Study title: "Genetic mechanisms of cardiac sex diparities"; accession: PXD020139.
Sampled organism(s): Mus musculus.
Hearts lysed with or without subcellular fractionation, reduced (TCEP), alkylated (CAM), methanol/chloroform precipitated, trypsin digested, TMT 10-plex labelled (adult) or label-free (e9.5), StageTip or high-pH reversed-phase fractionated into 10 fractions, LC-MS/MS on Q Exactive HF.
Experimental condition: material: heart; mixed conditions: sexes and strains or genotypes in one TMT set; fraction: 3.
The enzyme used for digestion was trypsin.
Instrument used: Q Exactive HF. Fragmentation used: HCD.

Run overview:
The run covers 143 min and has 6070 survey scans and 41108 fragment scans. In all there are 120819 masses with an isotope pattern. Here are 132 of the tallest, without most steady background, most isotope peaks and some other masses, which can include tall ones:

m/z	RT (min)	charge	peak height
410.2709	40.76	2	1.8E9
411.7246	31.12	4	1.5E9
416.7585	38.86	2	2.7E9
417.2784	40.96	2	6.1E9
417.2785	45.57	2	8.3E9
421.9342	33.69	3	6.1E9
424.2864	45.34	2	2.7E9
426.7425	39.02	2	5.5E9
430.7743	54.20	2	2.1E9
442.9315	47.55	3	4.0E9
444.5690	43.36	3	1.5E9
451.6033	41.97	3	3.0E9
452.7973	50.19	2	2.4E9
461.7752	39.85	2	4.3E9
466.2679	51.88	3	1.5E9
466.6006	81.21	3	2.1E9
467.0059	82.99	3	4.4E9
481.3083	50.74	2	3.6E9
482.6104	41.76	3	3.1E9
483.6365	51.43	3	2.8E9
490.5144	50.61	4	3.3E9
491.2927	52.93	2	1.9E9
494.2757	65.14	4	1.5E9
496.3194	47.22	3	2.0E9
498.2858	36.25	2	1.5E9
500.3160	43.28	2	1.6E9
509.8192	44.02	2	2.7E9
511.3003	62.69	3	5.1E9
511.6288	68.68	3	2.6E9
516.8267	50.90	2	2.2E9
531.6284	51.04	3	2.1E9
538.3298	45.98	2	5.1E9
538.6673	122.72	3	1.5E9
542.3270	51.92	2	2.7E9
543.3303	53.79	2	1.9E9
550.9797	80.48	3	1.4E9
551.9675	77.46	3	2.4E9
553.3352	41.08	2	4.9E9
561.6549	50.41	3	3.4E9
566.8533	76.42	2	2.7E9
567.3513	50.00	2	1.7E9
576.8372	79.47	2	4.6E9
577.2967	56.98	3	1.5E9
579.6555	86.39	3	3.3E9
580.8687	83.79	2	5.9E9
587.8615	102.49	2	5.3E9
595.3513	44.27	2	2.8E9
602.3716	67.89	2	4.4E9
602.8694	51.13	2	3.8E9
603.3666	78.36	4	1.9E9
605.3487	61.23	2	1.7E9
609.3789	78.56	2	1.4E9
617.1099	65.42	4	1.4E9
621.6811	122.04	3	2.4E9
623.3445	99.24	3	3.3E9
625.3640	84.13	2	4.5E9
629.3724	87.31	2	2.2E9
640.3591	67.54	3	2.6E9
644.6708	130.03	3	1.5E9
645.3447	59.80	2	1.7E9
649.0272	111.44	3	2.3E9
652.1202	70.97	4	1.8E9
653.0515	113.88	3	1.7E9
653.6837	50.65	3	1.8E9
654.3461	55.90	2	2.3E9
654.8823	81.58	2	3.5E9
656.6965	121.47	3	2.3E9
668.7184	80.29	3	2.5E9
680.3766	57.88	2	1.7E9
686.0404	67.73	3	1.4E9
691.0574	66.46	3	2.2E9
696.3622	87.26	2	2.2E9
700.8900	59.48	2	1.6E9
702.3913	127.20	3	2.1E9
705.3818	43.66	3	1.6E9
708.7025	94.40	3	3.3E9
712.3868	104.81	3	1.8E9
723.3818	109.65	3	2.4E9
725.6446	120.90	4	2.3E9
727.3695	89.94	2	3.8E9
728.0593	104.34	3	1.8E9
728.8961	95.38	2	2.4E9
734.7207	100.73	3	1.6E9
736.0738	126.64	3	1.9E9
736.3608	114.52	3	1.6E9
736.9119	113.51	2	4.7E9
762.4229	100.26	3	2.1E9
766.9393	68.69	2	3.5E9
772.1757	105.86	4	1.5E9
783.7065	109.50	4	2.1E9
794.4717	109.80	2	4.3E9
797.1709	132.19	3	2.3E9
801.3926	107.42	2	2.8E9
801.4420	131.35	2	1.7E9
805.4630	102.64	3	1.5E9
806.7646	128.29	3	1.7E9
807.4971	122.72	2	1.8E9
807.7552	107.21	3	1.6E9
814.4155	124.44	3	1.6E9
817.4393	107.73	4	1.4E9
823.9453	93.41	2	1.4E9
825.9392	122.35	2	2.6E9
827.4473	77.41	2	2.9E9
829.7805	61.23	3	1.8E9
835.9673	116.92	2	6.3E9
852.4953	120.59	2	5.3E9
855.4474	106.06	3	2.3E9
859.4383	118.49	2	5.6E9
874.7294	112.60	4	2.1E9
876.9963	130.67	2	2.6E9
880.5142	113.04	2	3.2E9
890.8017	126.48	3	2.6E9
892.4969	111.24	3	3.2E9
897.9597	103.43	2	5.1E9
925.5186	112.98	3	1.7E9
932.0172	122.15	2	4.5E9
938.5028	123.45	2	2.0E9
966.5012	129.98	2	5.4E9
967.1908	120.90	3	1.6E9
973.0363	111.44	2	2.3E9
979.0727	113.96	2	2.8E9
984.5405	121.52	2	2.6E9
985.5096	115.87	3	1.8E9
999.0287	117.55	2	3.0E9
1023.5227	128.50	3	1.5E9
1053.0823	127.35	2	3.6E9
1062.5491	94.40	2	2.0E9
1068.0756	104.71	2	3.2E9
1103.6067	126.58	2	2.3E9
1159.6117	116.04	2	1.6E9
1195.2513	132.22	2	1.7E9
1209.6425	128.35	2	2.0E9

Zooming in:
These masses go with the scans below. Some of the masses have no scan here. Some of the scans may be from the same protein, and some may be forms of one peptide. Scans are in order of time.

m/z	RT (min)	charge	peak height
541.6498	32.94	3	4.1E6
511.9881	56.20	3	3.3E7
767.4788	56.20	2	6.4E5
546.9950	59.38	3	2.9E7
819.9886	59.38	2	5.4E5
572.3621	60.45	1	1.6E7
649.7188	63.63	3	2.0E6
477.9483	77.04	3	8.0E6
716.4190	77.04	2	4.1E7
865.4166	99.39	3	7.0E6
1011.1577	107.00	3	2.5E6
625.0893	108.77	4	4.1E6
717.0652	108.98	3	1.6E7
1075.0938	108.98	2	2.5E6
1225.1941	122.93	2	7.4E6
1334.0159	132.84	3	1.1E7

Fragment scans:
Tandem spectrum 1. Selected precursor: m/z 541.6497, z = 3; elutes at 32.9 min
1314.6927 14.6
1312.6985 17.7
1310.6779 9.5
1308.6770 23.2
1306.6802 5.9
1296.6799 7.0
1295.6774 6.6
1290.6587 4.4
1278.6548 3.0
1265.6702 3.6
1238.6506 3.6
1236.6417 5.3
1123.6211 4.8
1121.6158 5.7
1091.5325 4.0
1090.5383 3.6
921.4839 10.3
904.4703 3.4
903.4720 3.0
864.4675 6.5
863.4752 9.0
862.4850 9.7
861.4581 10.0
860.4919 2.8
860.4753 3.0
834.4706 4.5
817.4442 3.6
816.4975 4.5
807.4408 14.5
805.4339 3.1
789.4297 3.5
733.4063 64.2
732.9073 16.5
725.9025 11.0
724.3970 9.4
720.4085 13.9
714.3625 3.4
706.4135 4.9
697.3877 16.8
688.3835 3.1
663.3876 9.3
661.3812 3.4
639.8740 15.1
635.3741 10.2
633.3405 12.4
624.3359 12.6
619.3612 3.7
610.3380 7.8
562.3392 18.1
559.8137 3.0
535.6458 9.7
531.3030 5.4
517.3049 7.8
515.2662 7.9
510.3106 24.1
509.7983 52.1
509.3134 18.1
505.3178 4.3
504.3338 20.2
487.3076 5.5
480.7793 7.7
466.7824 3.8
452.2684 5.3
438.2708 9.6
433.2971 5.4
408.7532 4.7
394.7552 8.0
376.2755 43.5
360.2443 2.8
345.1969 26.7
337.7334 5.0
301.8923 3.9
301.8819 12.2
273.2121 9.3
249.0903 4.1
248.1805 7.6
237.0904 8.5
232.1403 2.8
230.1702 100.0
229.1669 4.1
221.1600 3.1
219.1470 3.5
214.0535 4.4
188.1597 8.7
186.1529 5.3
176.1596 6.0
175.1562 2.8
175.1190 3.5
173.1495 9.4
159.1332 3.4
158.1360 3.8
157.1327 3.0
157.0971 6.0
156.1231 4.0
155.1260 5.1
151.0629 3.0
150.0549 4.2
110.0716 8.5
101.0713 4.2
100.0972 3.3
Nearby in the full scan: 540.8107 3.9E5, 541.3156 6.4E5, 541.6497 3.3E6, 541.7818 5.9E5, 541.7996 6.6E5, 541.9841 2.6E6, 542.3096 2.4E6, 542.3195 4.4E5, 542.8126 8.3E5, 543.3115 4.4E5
Call: [+229.1629]-DK[+229.1629]NSGTGEK[+229.1629] (prob. 0.99)
From: Myelin expression factor 2 (Myef2, Q8C854)
Ions assigned: [(230.1702, "intact tag"), (345.1969, "b1"), (376.2755, "y1"), (408.7532, "b3²⁺"), (452.2684, "b4²⁺"), (480.7793, "b5²⁺"), (487.3076, "y2-H2O"), (505.3178, "y2"), (531.3030, "b6²⁺"), (535.6458, "p-H2O³⁺"), (559.8137, "b7²⁺"), (562.3392, "y3"), (624.3359, "b8²⁺"), (639.8740, "y8²⁺"), (663.3876, "y4"), (720.4085, "y5"), (789.4297, "y6-H2O"), (807.4408, "y6"), (816.4975, "b3"), (903.4720, "y7-H2O"), (904.4703, "y7-H2O 13C"), (921.4839, "y7")]

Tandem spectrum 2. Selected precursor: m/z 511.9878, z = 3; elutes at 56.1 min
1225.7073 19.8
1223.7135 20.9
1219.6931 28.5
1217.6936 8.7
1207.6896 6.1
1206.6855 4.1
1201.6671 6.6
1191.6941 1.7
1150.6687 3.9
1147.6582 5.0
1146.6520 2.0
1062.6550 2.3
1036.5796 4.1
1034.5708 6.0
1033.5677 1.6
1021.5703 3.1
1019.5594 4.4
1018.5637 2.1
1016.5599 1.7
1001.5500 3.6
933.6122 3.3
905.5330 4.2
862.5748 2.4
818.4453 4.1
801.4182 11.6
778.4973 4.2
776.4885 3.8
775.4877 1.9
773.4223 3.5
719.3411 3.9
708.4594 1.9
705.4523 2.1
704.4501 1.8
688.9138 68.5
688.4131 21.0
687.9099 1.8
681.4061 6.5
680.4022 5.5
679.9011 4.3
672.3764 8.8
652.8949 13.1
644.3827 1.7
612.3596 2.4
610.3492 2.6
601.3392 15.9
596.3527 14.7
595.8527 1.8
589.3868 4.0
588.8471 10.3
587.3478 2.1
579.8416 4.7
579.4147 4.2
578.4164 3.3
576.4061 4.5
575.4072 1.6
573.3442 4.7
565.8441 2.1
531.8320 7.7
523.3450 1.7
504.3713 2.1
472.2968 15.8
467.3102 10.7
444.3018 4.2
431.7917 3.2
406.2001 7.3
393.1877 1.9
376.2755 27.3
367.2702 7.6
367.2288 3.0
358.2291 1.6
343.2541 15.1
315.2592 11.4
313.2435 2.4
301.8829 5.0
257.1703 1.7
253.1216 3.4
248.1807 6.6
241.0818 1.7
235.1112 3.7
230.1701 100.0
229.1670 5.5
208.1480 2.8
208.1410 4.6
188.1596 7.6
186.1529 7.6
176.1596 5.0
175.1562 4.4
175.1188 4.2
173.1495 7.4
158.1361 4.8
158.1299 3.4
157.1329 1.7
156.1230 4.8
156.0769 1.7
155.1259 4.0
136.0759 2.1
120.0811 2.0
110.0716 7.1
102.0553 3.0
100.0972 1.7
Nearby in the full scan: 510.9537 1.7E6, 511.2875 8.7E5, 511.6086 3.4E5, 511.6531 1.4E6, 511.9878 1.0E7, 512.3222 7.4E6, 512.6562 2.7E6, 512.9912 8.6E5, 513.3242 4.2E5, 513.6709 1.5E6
Call: [+229.1629]-LEQ[+0.9840]AEK[+229.1629]K[+229.1629] (prob. 0.99)
From: Tropomyosin beta chain (Tpm2, P58774)
Ions assigned: [(102.0553, "Imm-E"), (230.1701, "intact tag"), (315.2592, "a1"), (343.2541, "b1"), (367.2702, "y2²⁺"), (376.2755, "y1"), (431.7917, "y3²⁺"), (444.3018, "a2"), (467.3102, "y4²⁺"), (472.2968, "b2"), (531.8320, "y5²⁺"), (573.3442, "a3"), (579.8416, "b6²⁺"), (587.3478, "y6-H2O²⁺"), (596.3527, "y6²⁺"), (601.3392, "b3"), (644.3827, "a4"), (672.3764, "b4"), (773.4223, "a5"), (801.4182, "b5"), (862.5748, "y3"), (933.6122, "y4"), (1062.6550, "y5"), (1191.6941, "y6")]

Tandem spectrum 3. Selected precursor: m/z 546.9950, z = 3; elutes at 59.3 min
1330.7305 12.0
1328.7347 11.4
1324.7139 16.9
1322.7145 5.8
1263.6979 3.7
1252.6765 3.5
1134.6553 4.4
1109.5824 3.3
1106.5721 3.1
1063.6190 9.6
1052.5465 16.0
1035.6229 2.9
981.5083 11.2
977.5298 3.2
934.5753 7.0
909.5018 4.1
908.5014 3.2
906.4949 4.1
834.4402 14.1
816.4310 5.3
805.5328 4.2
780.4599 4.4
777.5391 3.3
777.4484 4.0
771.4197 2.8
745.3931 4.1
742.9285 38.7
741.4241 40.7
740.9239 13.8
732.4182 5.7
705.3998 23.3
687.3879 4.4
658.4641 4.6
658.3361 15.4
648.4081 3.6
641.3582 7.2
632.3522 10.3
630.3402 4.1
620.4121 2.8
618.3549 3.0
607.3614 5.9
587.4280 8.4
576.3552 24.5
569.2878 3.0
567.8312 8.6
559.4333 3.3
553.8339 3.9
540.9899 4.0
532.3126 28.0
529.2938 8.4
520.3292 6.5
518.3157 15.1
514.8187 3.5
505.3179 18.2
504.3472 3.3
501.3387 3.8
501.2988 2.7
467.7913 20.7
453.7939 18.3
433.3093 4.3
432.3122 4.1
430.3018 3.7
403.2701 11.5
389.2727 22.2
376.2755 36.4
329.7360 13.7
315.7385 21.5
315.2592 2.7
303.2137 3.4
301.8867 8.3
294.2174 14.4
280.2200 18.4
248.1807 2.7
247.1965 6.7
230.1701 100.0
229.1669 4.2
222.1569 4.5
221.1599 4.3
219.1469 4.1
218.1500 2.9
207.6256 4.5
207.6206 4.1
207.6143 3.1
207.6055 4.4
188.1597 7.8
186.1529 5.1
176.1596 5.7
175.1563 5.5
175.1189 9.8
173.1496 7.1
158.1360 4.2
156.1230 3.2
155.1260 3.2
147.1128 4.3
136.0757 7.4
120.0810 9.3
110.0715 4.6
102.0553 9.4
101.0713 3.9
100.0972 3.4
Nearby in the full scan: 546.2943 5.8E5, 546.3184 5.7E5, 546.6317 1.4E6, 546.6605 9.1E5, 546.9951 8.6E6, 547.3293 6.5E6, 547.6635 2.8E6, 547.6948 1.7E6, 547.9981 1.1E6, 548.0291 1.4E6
Call: [+229.1629]-K[+229.1629]AFEEAEK[+229.1629] (prob. 0.99)
From: Transitional endoplasmic reticulum ATPase (Vcp, Q01853)
Ions assigned: [(102.0553, "Imm-E"), (120.0810, "Imm-F"), (230.1701, "intact tag"), (294.2174, "b1²⁺"), (329.7360, "b2²⁺"), (376.2755, "y1"), (403.2701, "b3²⁺"), (467.7913, "b4²⁺"), (505.3179, "y2"), (532.3126, "b5²⁺"), (540.9899, "p-H2O³⁺"), (559.4333, "a1"), (567.8312, "b6²⁺"), (576.3552, "y3"), (587.4280, "b1"), (632.3522, "b7²⁺"), (658.4641, "b2"), (687.3879, "y4-H2O"), (705.3998, "y4"), (777.5391, "a3"), (805.5328, "b3"), (816.4310, "y5-H2O"), (834.4402, "y5"), (934.5753, "b4"), (981.5083, "y6"), (1035.6229, "a5"), (1052.5465, "y7"), (1063.6190, "b5"), (1134.6553, "b6"), (1263.6979, "b7")]

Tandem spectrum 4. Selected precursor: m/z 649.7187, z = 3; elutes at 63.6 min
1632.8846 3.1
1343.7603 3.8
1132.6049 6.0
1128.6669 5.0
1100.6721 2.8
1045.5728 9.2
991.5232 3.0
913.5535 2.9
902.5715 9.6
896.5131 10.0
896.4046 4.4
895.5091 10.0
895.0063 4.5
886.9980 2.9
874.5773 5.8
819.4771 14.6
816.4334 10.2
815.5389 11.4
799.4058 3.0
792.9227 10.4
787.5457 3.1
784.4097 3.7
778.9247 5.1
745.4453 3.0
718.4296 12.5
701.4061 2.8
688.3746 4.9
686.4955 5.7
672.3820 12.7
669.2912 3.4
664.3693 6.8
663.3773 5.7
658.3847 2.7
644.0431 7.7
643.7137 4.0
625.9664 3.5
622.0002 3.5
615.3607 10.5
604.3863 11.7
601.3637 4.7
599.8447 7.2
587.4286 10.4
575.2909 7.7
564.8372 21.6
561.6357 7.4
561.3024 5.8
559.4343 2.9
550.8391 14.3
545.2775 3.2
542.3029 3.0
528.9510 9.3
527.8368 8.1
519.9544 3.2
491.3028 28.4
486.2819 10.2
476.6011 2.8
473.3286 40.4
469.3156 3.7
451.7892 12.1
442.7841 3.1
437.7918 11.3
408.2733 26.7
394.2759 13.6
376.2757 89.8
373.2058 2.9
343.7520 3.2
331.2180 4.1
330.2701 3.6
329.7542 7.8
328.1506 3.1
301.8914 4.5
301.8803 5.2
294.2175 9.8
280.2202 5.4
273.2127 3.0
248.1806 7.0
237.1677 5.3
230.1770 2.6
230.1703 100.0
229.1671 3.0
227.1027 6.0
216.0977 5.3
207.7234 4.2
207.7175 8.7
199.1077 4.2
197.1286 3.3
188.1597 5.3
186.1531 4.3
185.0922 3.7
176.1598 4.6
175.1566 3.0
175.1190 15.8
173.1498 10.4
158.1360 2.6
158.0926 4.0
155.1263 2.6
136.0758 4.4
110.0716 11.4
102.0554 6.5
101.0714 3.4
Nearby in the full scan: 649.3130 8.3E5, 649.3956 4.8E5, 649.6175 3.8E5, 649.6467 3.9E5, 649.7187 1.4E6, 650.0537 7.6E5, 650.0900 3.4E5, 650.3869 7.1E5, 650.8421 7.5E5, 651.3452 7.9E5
Call: [+229.1629]-K[+229.1629]VESPETNIDK[+229.1629] (prob. 0.99)
From: Zinc finger CCCH domain-containing protein 11A (Zc3h11a, Q6NZF1)
Ions assigned: [(102.0554, "Imm-E"), (230.1703, "intact tag"), (294.2175, "b1²⁺"), (328.1506, "int PET"), (343.7520, "b2²⁺"), (376.2757, "y1"), (408.2733, "b3²⁺"), (442.7841, "b4-H2O²⁺"), (451.7892, "b4²⁺"), (491.3028, "y2"), (559.4343, "a1"), (564.8372, "b6²⁺"), (587.4286, "b1"), (604.3863, "y3"), (615.3607, "b7²⁺"), (643.7137, "p-H2O³⁺"), (644.0431, "p-NH3³⁺"), (663.3773, "b8-H2O²⁺"), (672.3820, "b8²⁺"), (686.4955, "b2"), (701.4061, "y4-NH3"), (718.4296, "y4"), (787.5457, "a3"), (815.5389, "b3"), (819.4771, "y5"), (874.5773, "a4"), (902.5715, "b4"), (1045.5728, "y7"), (1100.6721, "a6"), (1128.6669, "b6"), (1132.6049, "y8"), (1343.7603, "b8")]

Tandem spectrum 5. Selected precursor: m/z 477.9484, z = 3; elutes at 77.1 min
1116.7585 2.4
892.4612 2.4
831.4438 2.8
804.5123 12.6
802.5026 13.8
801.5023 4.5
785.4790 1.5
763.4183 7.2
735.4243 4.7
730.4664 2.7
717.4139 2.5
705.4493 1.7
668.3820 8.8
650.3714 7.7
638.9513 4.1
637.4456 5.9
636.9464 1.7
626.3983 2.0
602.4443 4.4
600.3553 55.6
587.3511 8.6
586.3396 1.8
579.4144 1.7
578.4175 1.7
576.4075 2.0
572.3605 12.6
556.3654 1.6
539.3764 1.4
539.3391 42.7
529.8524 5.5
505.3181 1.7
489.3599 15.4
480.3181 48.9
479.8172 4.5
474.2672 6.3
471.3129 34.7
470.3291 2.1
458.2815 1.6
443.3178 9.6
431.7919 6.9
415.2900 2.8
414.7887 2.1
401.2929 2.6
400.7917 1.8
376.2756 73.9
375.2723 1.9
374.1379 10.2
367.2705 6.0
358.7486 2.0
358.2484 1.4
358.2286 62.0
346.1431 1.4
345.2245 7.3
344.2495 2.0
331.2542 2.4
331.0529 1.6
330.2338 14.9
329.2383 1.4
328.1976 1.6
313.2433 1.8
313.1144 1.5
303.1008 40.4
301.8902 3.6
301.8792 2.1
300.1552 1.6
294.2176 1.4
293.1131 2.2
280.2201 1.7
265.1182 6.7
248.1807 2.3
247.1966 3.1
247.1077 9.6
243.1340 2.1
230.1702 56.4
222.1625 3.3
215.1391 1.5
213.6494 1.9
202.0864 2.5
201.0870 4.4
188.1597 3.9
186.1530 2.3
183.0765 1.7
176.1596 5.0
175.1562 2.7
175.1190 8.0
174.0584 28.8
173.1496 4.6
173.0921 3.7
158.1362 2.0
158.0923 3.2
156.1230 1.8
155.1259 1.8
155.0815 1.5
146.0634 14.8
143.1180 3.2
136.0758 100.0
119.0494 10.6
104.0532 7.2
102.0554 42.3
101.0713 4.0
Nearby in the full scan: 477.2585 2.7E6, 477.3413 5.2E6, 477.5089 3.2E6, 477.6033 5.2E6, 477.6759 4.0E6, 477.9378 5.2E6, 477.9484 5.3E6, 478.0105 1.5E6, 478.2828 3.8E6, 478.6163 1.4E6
Call: [+42.0106]-MEAVPEK[+229.1629]K[+229.1629] (prob. 0.99)
From: Large ribosomal subunit protein uL30 (Rpl7, P14148)
Ions assigned: [(102.0554, "Imm-E"), (104.0532, "Imm-M"), (146.0634, "a1"), (174.0584, "b1"), (230.1702, "intact tag"), (300.1552, "int EAV"), (303.1008, "b2"), (346.1431, "a3"), (367.2705, "y2²⁺"), (374.1379, "b3"), (376.2756, "y1"), (431.7919, "y3²⁺"), (471.3129, "y4-H2O²⁺"), (480.3181, "y4²⁺"), (529.8524, "y5²⁺"), (556.3654, "y6-H2O²⁺")]
Looks chimeric with: [+229.1629]-QIEYEYK[+229.1629] (3+), giving y2 539.3391, b3 600.3553, y3 668.3820, b4 763.4183, y4 831.4438, b5 892.4612

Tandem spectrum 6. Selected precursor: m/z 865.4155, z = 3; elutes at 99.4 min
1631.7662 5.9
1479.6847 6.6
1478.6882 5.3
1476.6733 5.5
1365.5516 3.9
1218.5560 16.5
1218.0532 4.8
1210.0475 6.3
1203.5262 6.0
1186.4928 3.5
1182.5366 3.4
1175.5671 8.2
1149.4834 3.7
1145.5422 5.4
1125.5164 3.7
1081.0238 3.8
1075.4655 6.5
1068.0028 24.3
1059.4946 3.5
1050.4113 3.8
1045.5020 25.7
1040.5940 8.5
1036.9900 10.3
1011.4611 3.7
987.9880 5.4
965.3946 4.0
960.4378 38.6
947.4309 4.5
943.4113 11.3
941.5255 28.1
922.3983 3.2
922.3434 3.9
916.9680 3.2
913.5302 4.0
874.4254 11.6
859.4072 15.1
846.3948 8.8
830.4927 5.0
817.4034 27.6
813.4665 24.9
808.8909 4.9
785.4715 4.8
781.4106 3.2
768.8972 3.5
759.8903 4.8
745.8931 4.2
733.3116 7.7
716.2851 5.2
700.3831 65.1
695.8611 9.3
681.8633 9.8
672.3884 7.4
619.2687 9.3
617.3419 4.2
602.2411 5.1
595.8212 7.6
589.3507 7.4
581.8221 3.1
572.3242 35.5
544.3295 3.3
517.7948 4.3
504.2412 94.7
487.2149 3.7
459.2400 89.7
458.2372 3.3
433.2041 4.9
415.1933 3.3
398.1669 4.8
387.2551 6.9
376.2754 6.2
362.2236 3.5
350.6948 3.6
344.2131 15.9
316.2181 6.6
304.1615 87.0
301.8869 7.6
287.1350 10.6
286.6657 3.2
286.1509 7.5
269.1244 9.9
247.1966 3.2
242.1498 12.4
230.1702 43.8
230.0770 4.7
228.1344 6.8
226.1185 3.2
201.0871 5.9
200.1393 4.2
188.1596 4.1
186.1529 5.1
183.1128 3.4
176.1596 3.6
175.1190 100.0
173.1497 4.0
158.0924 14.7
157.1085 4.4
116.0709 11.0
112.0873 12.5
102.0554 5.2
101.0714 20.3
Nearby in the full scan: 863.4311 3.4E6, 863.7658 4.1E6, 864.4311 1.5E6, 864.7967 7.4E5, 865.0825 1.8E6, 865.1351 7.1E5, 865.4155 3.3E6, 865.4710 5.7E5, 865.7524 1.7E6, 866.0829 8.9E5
Call: [+229.1629]-NDLQLQVQSETEN[+0.9840]LMDAEER picked at isotope +2 (prob. 0.65); alternatively [+229.1629]-NDLQLQVQ[+0.9840]SETENLMDAEER picked at isotope +2 (prob. 0.20)
From: a variant or close relative of Myosin-6 (Myh6, Q02566)
Ions assigned under the best match: [(101.0714, "Imm-Q"), (102.0554, "Imm-E"), (112.0873, "Imm-R-NH3"), (157.1085, "y1-H2O"), (158.0924, "y1-NH3"), (175.1190, "y1"), (200.1393, "int QV-CO"), (201.0871, "int AE"), (228.1344, "int QV"), (230.1702, "intact tag"), (242.1498, "int LQ"), (286.1509, "y2-H2O"), (287.1350, "y2-NH3"), (304.1615, "y2"), (316.2181, "a1"), (344.2131, "b1"), (415.1933, "y3-H2O"), (433.2041, "y3"), (459.2400, "b2"), (487.2149, "y4-NH3"), (504.2412, "y4"), (544.3295, "a3"), (572.3242, "b3"), (602.2411, "y5-NH3"), (619.2687, "y5"), (672.3884, "a4"), (700.3831, "b4"), (785.4715, "a5"), (813.4665, "b5"), (913.5302, "a6"), (941.5255, "b6"), (1040.5940, "b7")]

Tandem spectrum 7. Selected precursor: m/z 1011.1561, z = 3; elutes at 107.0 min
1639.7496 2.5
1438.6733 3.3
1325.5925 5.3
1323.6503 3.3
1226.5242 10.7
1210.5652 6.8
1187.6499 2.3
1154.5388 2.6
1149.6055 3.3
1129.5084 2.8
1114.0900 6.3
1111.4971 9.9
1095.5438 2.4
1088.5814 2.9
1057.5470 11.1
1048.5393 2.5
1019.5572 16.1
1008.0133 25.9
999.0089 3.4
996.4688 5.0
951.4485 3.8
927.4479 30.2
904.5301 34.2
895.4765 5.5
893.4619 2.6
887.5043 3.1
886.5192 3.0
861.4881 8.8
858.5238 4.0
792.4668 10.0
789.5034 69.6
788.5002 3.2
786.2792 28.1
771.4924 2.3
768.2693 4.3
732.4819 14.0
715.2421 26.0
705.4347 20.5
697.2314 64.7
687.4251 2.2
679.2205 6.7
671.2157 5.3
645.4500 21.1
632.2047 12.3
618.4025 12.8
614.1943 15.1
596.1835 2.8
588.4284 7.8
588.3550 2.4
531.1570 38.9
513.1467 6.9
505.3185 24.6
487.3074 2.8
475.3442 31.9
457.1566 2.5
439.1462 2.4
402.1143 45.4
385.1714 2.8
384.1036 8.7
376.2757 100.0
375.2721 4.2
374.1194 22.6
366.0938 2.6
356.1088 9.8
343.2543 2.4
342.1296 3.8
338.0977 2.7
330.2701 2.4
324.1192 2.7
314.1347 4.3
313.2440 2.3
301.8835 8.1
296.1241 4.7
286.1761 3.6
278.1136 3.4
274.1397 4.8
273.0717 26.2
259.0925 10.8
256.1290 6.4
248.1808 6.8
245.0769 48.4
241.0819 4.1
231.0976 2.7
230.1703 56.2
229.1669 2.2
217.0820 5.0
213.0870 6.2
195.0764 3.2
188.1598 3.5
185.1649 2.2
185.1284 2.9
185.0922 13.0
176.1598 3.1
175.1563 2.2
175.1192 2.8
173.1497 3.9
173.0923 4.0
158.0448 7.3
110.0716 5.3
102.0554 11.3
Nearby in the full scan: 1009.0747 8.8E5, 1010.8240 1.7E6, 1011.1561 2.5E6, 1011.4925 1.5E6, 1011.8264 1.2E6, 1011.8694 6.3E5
Call: no reliable match

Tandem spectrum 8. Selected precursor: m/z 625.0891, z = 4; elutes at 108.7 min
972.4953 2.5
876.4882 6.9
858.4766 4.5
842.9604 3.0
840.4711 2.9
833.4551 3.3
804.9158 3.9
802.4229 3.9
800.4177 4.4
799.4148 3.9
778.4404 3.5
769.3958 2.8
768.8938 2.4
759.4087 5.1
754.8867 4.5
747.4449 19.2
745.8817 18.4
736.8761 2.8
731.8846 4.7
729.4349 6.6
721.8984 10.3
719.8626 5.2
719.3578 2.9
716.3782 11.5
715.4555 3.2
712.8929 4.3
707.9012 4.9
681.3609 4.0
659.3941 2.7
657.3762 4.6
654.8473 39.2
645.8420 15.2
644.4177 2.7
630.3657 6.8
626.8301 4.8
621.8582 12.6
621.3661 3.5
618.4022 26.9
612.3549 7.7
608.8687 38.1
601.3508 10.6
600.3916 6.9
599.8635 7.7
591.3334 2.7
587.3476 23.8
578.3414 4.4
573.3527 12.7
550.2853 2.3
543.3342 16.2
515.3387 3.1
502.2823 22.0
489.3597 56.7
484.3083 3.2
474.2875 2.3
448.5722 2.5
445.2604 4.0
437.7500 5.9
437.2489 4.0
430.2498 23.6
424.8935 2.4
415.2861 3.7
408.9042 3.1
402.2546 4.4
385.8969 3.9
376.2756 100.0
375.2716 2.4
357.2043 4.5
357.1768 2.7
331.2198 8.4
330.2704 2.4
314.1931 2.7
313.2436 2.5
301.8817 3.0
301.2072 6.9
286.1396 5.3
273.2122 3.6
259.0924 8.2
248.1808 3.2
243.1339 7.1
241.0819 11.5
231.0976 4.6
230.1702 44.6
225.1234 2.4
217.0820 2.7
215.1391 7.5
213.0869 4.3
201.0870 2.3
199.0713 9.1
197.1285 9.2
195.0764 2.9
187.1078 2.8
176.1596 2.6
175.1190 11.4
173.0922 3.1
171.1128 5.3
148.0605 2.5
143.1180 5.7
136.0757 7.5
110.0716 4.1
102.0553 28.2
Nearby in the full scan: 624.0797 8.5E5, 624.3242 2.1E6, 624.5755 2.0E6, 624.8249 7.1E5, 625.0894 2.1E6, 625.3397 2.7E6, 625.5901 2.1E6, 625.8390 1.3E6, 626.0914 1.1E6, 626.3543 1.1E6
Call: [+229.1629]-AEVAESK[+229.1629]C[+57.0215]GDLEEELK[+229.1629] picked at isotope +3 (prob. 0.99)
From: Tropomyosin beta chain (Tpm2, P58774)
Ions assigned: [(102.0553, "Imm-E"), (230.1702, "intact tag"), (273.2122, "a1"), (286.1396, "int GDL"), (301.2072, "b1"), (376.2756, "y1"), (402.2546, "a2"), (430.2498, "b2"), (489.3597, "y2"), (578.3414, "b7-H2O²⁺"), (587.3476, "b7²⁺"), (600.3916, "y3-H2O"), (618.4022, "y3"), (729.4349, "y4-H2O"), (747.4449, "y4"), (858.4766, "y5-H2O"), (876.4882, "y5")]

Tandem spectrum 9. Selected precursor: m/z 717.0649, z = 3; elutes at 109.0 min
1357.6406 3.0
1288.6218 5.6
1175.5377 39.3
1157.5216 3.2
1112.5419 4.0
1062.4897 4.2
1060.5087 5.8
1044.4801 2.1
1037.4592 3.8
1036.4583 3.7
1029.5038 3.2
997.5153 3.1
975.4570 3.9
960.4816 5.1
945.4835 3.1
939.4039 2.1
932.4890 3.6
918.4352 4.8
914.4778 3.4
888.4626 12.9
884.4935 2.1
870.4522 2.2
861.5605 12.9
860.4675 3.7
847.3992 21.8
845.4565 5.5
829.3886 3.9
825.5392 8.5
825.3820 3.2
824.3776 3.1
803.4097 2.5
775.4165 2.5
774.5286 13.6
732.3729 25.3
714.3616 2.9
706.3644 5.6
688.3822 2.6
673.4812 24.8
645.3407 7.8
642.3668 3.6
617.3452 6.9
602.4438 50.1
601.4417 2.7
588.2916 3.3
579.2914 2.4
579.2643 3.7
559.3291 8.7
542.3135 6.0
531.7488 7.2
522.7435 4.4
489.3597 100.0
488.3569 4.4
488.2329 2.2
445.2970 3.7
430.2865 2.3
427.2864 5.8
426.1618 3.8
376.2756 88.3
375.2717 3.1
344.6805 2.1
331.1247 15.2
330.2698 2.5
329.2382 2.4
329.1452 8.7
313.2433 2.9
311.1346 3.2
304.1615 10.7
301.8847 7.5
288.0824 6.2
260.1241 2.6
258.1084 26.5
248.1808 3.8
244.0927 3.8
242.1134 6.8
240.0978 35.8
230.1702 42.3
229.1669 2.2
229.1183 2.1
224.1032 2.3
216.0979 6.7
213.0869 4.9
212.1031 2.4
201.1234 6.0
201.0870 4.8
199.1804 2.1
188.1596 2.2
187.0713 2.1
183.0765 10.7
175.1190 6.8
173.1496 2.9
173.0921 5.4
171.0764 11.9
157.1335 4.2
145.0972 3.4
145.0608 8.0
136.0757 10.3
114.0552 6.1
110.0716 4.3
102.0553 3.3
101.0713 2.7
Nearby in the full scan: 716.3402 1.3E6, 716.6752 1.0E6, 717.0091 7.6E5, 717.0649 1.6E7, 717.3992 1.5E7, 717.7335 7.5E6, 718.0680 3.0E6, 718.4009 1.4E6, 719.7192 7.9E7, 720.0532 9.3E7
Call: [+42.0106]-ASGADSK[+229.1629]GDDLSTAILK[+229.1629] (prob. 0.99)
From: Transitional endoplasmic reticulum ATPase (Vcp, Q01853)
Ions assigned: [(114.0552, "b1"), (145.0608, "int SG"), (173.0921, "a2"), (183.0765, "b2-H2O"), (187.0713, "int AD"), (201.0870, "b2"), (201.1234, "int LS"), (216.0979, "int SGA"), (229.1183, "int DL"), (230.1702, "intact tag"), (240.0978, "b3-H2O"), (242.1134, "int STA-H2O"), (244.0927, "int GAD"), (258.1084, "b3"), (260.1241, "int STA"), (288.0824, "int GDD"), (311.1346, "b4-H2O"), (329.1452, "b4"), (331.1247, "int SGAD"), (376.2756, "y1"), (426.1618, "b5-H2O"), (427.2864, "int SK[+229.1629]-H2O"), (445.2970, "int SK[+229.1629]"), (489.3597, "y2"), (579.2643, "b10-H2O²⁺"), (602.4438, "y3"), (617.3452, "int DSK[+229.1629]G"), (645.3407, "int K[+229.1629]GDD"), (673.4812, "y4"), (774.5286, "y5"), (860.4675, "a7"), (861.5605, "y6"), (870.4522, "b7-H2O"), (888.4626, "b7"), (945.4835, "b8"), (1060.5087, "b9"), (1157.5216, "b10-H2O"), (1175.5377, "b10"), (1288.6218, "b11"), (1357.6406, "b12-H2O")]

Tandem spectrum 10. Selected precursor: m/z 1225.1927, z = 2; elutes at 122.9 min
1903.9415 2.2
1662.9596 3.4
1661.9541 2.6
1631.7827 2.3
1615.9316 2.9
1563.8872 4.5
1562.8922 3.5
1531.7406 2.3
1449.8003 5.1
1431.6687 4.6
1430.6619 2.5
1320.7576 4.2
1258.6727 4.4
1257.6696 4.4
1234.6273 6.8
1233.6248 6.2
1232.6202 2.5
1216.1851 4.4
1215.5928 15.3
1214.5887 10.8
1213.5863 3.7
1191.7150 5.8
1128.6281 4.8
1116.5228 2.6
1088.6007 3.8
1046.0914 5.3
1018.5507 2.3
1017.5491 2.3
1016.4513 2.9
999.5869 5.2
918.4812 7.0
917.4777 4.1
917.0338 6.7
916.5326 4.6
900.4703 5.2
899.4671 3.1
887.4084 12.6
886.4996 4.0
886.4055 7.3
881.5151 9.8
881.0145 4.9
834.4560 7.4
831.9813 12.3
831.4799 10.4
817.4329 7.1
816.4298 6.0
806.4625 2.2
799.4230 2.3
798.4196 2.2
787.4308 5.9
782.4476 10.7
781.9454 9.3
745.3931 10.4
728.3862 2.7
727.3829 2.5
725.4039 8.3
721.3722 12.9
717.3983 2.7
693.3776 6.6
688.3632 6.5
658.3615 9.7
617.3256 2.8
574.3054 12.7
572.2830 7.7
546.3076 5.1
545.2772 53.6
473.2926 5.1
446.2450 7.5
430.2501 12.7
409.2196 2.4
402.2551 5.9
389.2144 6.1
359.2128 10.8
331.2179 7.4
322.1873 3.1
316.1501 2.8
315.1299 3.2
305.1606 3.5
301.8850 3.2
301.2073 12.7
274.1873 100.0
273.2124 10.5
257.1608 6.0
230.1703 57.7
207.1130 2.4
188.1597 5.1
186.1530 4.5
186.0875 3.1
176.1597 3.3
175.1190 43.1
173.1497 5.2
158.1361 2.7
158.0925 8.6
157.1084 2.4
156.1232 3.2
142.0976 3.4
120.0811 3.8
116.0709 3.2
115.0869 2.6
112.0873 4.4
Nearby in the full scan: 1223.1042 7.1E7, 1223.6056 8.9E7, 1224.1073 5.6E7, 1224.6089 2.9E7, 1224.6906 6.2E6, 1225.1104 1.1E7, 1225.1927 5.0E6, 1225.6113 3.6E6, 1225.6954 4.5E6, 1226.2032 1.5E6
Call: unassigned

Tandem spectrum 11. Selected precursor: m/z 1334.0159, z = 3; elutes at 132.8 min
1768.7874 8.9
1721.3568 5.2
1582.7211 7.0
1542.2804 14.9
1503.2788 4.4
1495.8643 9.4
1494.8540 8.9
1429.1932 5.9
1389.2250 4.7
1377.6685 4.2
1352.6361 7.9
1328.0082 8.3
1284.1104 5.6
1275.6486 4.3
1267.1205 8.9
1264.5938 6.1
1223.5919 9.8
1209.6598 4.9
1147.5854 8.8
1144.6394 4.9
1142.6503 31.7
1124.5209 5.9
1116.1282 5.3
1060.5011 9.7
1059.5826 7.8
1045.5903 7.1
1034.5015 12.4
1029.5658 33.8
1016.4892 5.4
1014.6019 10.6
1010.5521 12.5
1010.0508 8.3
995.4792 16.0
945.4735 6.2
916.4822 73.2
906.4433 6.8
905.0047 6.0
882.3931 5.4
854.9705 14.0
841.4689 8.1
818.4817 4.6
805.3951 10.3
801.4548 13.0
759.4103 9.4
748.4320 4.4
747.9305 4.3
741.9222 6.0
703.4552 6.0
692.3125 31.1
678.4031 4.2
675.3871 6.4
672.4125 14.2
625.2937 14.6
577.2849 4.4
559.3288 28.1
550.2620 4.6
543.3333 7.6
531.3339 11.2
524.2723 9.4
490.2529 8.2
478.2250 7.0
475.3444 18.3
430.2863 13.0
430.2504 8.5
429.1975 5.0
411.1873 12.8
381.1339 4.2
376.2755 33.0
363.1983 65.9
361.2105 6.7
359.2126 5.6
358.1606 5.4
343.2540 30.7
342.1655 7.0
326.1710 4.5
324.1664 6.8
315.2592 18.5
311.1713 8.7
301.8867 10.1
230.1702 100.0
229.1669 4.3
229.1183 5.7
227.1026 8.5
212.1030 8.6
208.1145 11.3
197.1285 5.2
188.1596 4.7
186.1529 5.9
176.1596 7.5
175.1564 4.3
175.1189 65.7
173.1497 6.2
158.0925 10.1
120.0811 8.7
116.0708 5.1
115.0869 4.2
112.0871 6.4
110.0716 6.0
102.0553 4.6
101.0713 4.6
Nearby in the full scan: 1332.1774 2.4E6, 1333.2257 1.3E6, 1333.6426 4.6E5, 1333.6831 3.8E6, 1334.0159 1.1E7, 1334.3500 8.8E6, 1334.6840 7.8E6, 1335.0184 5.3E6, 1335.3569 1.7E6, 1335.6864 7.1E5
Call: [+229.1629]-LSELEDLLPSRPEVPNVIGETEEVELQEFDSTR picked at isotope +1 (prob. 0.90)
Ions assigned: [(101.0713, "Imm-Q"), (102.0553, "Imm-E"), (112.0871, "Imm-R-NH3"), (120.0811, "Imm-F"), (158.0925, "y1-NH3"), (175.1189, "y1"), (197.1285, "int VP"), (212.1030, "int PN"), (227.1026, "int PE"), (229.1183, "int DL"), (230.1702, "intact tag"), (311.1713, "int VPN"), (315.2592, "a1"), (326.1710, "int PEV"), (343.2540, "b1"), (358.1606, "int LED"), (363.1983, "y3"), (430.2863, "b2"), (478.2250, "y4"), (531.3339, "a3"), (559.3288, "b3"), (625.2937, "y5"), (672.4125, "b4"), (741.9222, "b11²⁺"), (801.4548, "b5"), (854.9705, "b13²⁺"), (882.3931, "y7"), (916.4822, "b6"), (995.4792, "y8"), (1010.0508, "b16²⁺"), (1010.5521, "b16²⁺ 13C"), (1029.5658, "b7"), (1059.5826, "b17²⁺"), (1116.1282, "b18²⁺"), (1124.5209, "y9"), (1142.6503, "b8"), (1144.6394, "b19²⁺"), (1223.5919, "y10"), (1328.0082, "p-NH3³⁺"), (1352.6361, "y11"), (1429.1932, "y25²⁺"), (1542.2804, "y27²⁺"), (1582.7211, "y13"), (1768.7874, "y15")]

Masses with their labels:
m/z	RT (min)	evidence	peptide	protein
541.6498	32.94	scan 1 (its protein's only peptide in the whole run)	[+229.1629]-DK[+229.1629]NSGTGEK[+229.1629]	Myef2 (rests on one peptide)
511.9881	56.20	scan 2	[+229.1629]-LEQ[+0.9840]AEK[+229.1629]K[+229.1629]	Tpm2
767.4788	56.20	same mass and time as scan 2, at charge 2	[+229.1629]-LEQ[+0.9840]AEK[+229.1629]K[+229.1629]	Tpm2
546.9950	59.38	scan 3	[+229.1629]-K[+229.1629]AFEEAEK[+229.1629]	Vcp
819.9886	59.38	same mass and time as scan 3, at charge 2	[+229.1629]-K[+229.1629]AFEEAEK[+229.1629]	Vcp
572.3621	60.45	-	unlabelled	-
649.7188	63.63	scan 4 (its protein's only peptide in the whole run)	[+229.1629]-K[+229.1629]VESPETNIDK[+229.1629]	Zc3h11a (rests on one peptide)
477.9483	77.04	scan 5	[+42.0106]-MEAVPEK[+229.1629]K[+229.1629]	Rpl7
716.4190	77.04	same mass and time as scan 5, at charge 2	[+42.0106]-MEAVPEK[+229.1629]K[+229.1629]	Rpl7
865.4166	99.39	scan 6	[+229.1629]-NDLQLQVQSETEN[+0.9840]LMDAEER picked at isotope +2 (uncertain)	a variant or close relative of Myh6
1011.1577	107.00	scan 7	unlabelled	-
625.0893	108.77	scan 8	[+229.1629]-AEVAESK[+229.1629]C[+57.0215]GDLEEELK[+229.1629] picked at isotope +3	Tpm2
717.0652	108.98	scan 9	[+42.0106]-ASGADSK[+229.1629]GDDLSTAILK[+229.1629]	Vcp
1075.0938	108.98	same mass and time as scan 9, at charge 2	[+42.0106]-ASGADSK[+229.1629]GDDLSTAILK[+229.1629]	Vcp
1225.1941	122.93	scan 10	unlabelled	-
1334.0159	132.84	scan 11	[+229.1629]-LSELEDLLPSRPEVPNVIGETEEVELQEFDSTR picked at isotope +1	-

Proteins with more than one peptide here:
- Scans 2 and 8: 2 peptides of Tropomyosin beta chain (Tpm2, P58774). These scans cover residues 71-77 and 183-198 of its 284 residues.
- Scans 3 and 9: 2 peptides of Transitional endoplasmic reticulum ATPase (Vcp, Q01853). These scans cover residues 2-18 and 288-295 of its 806 residues.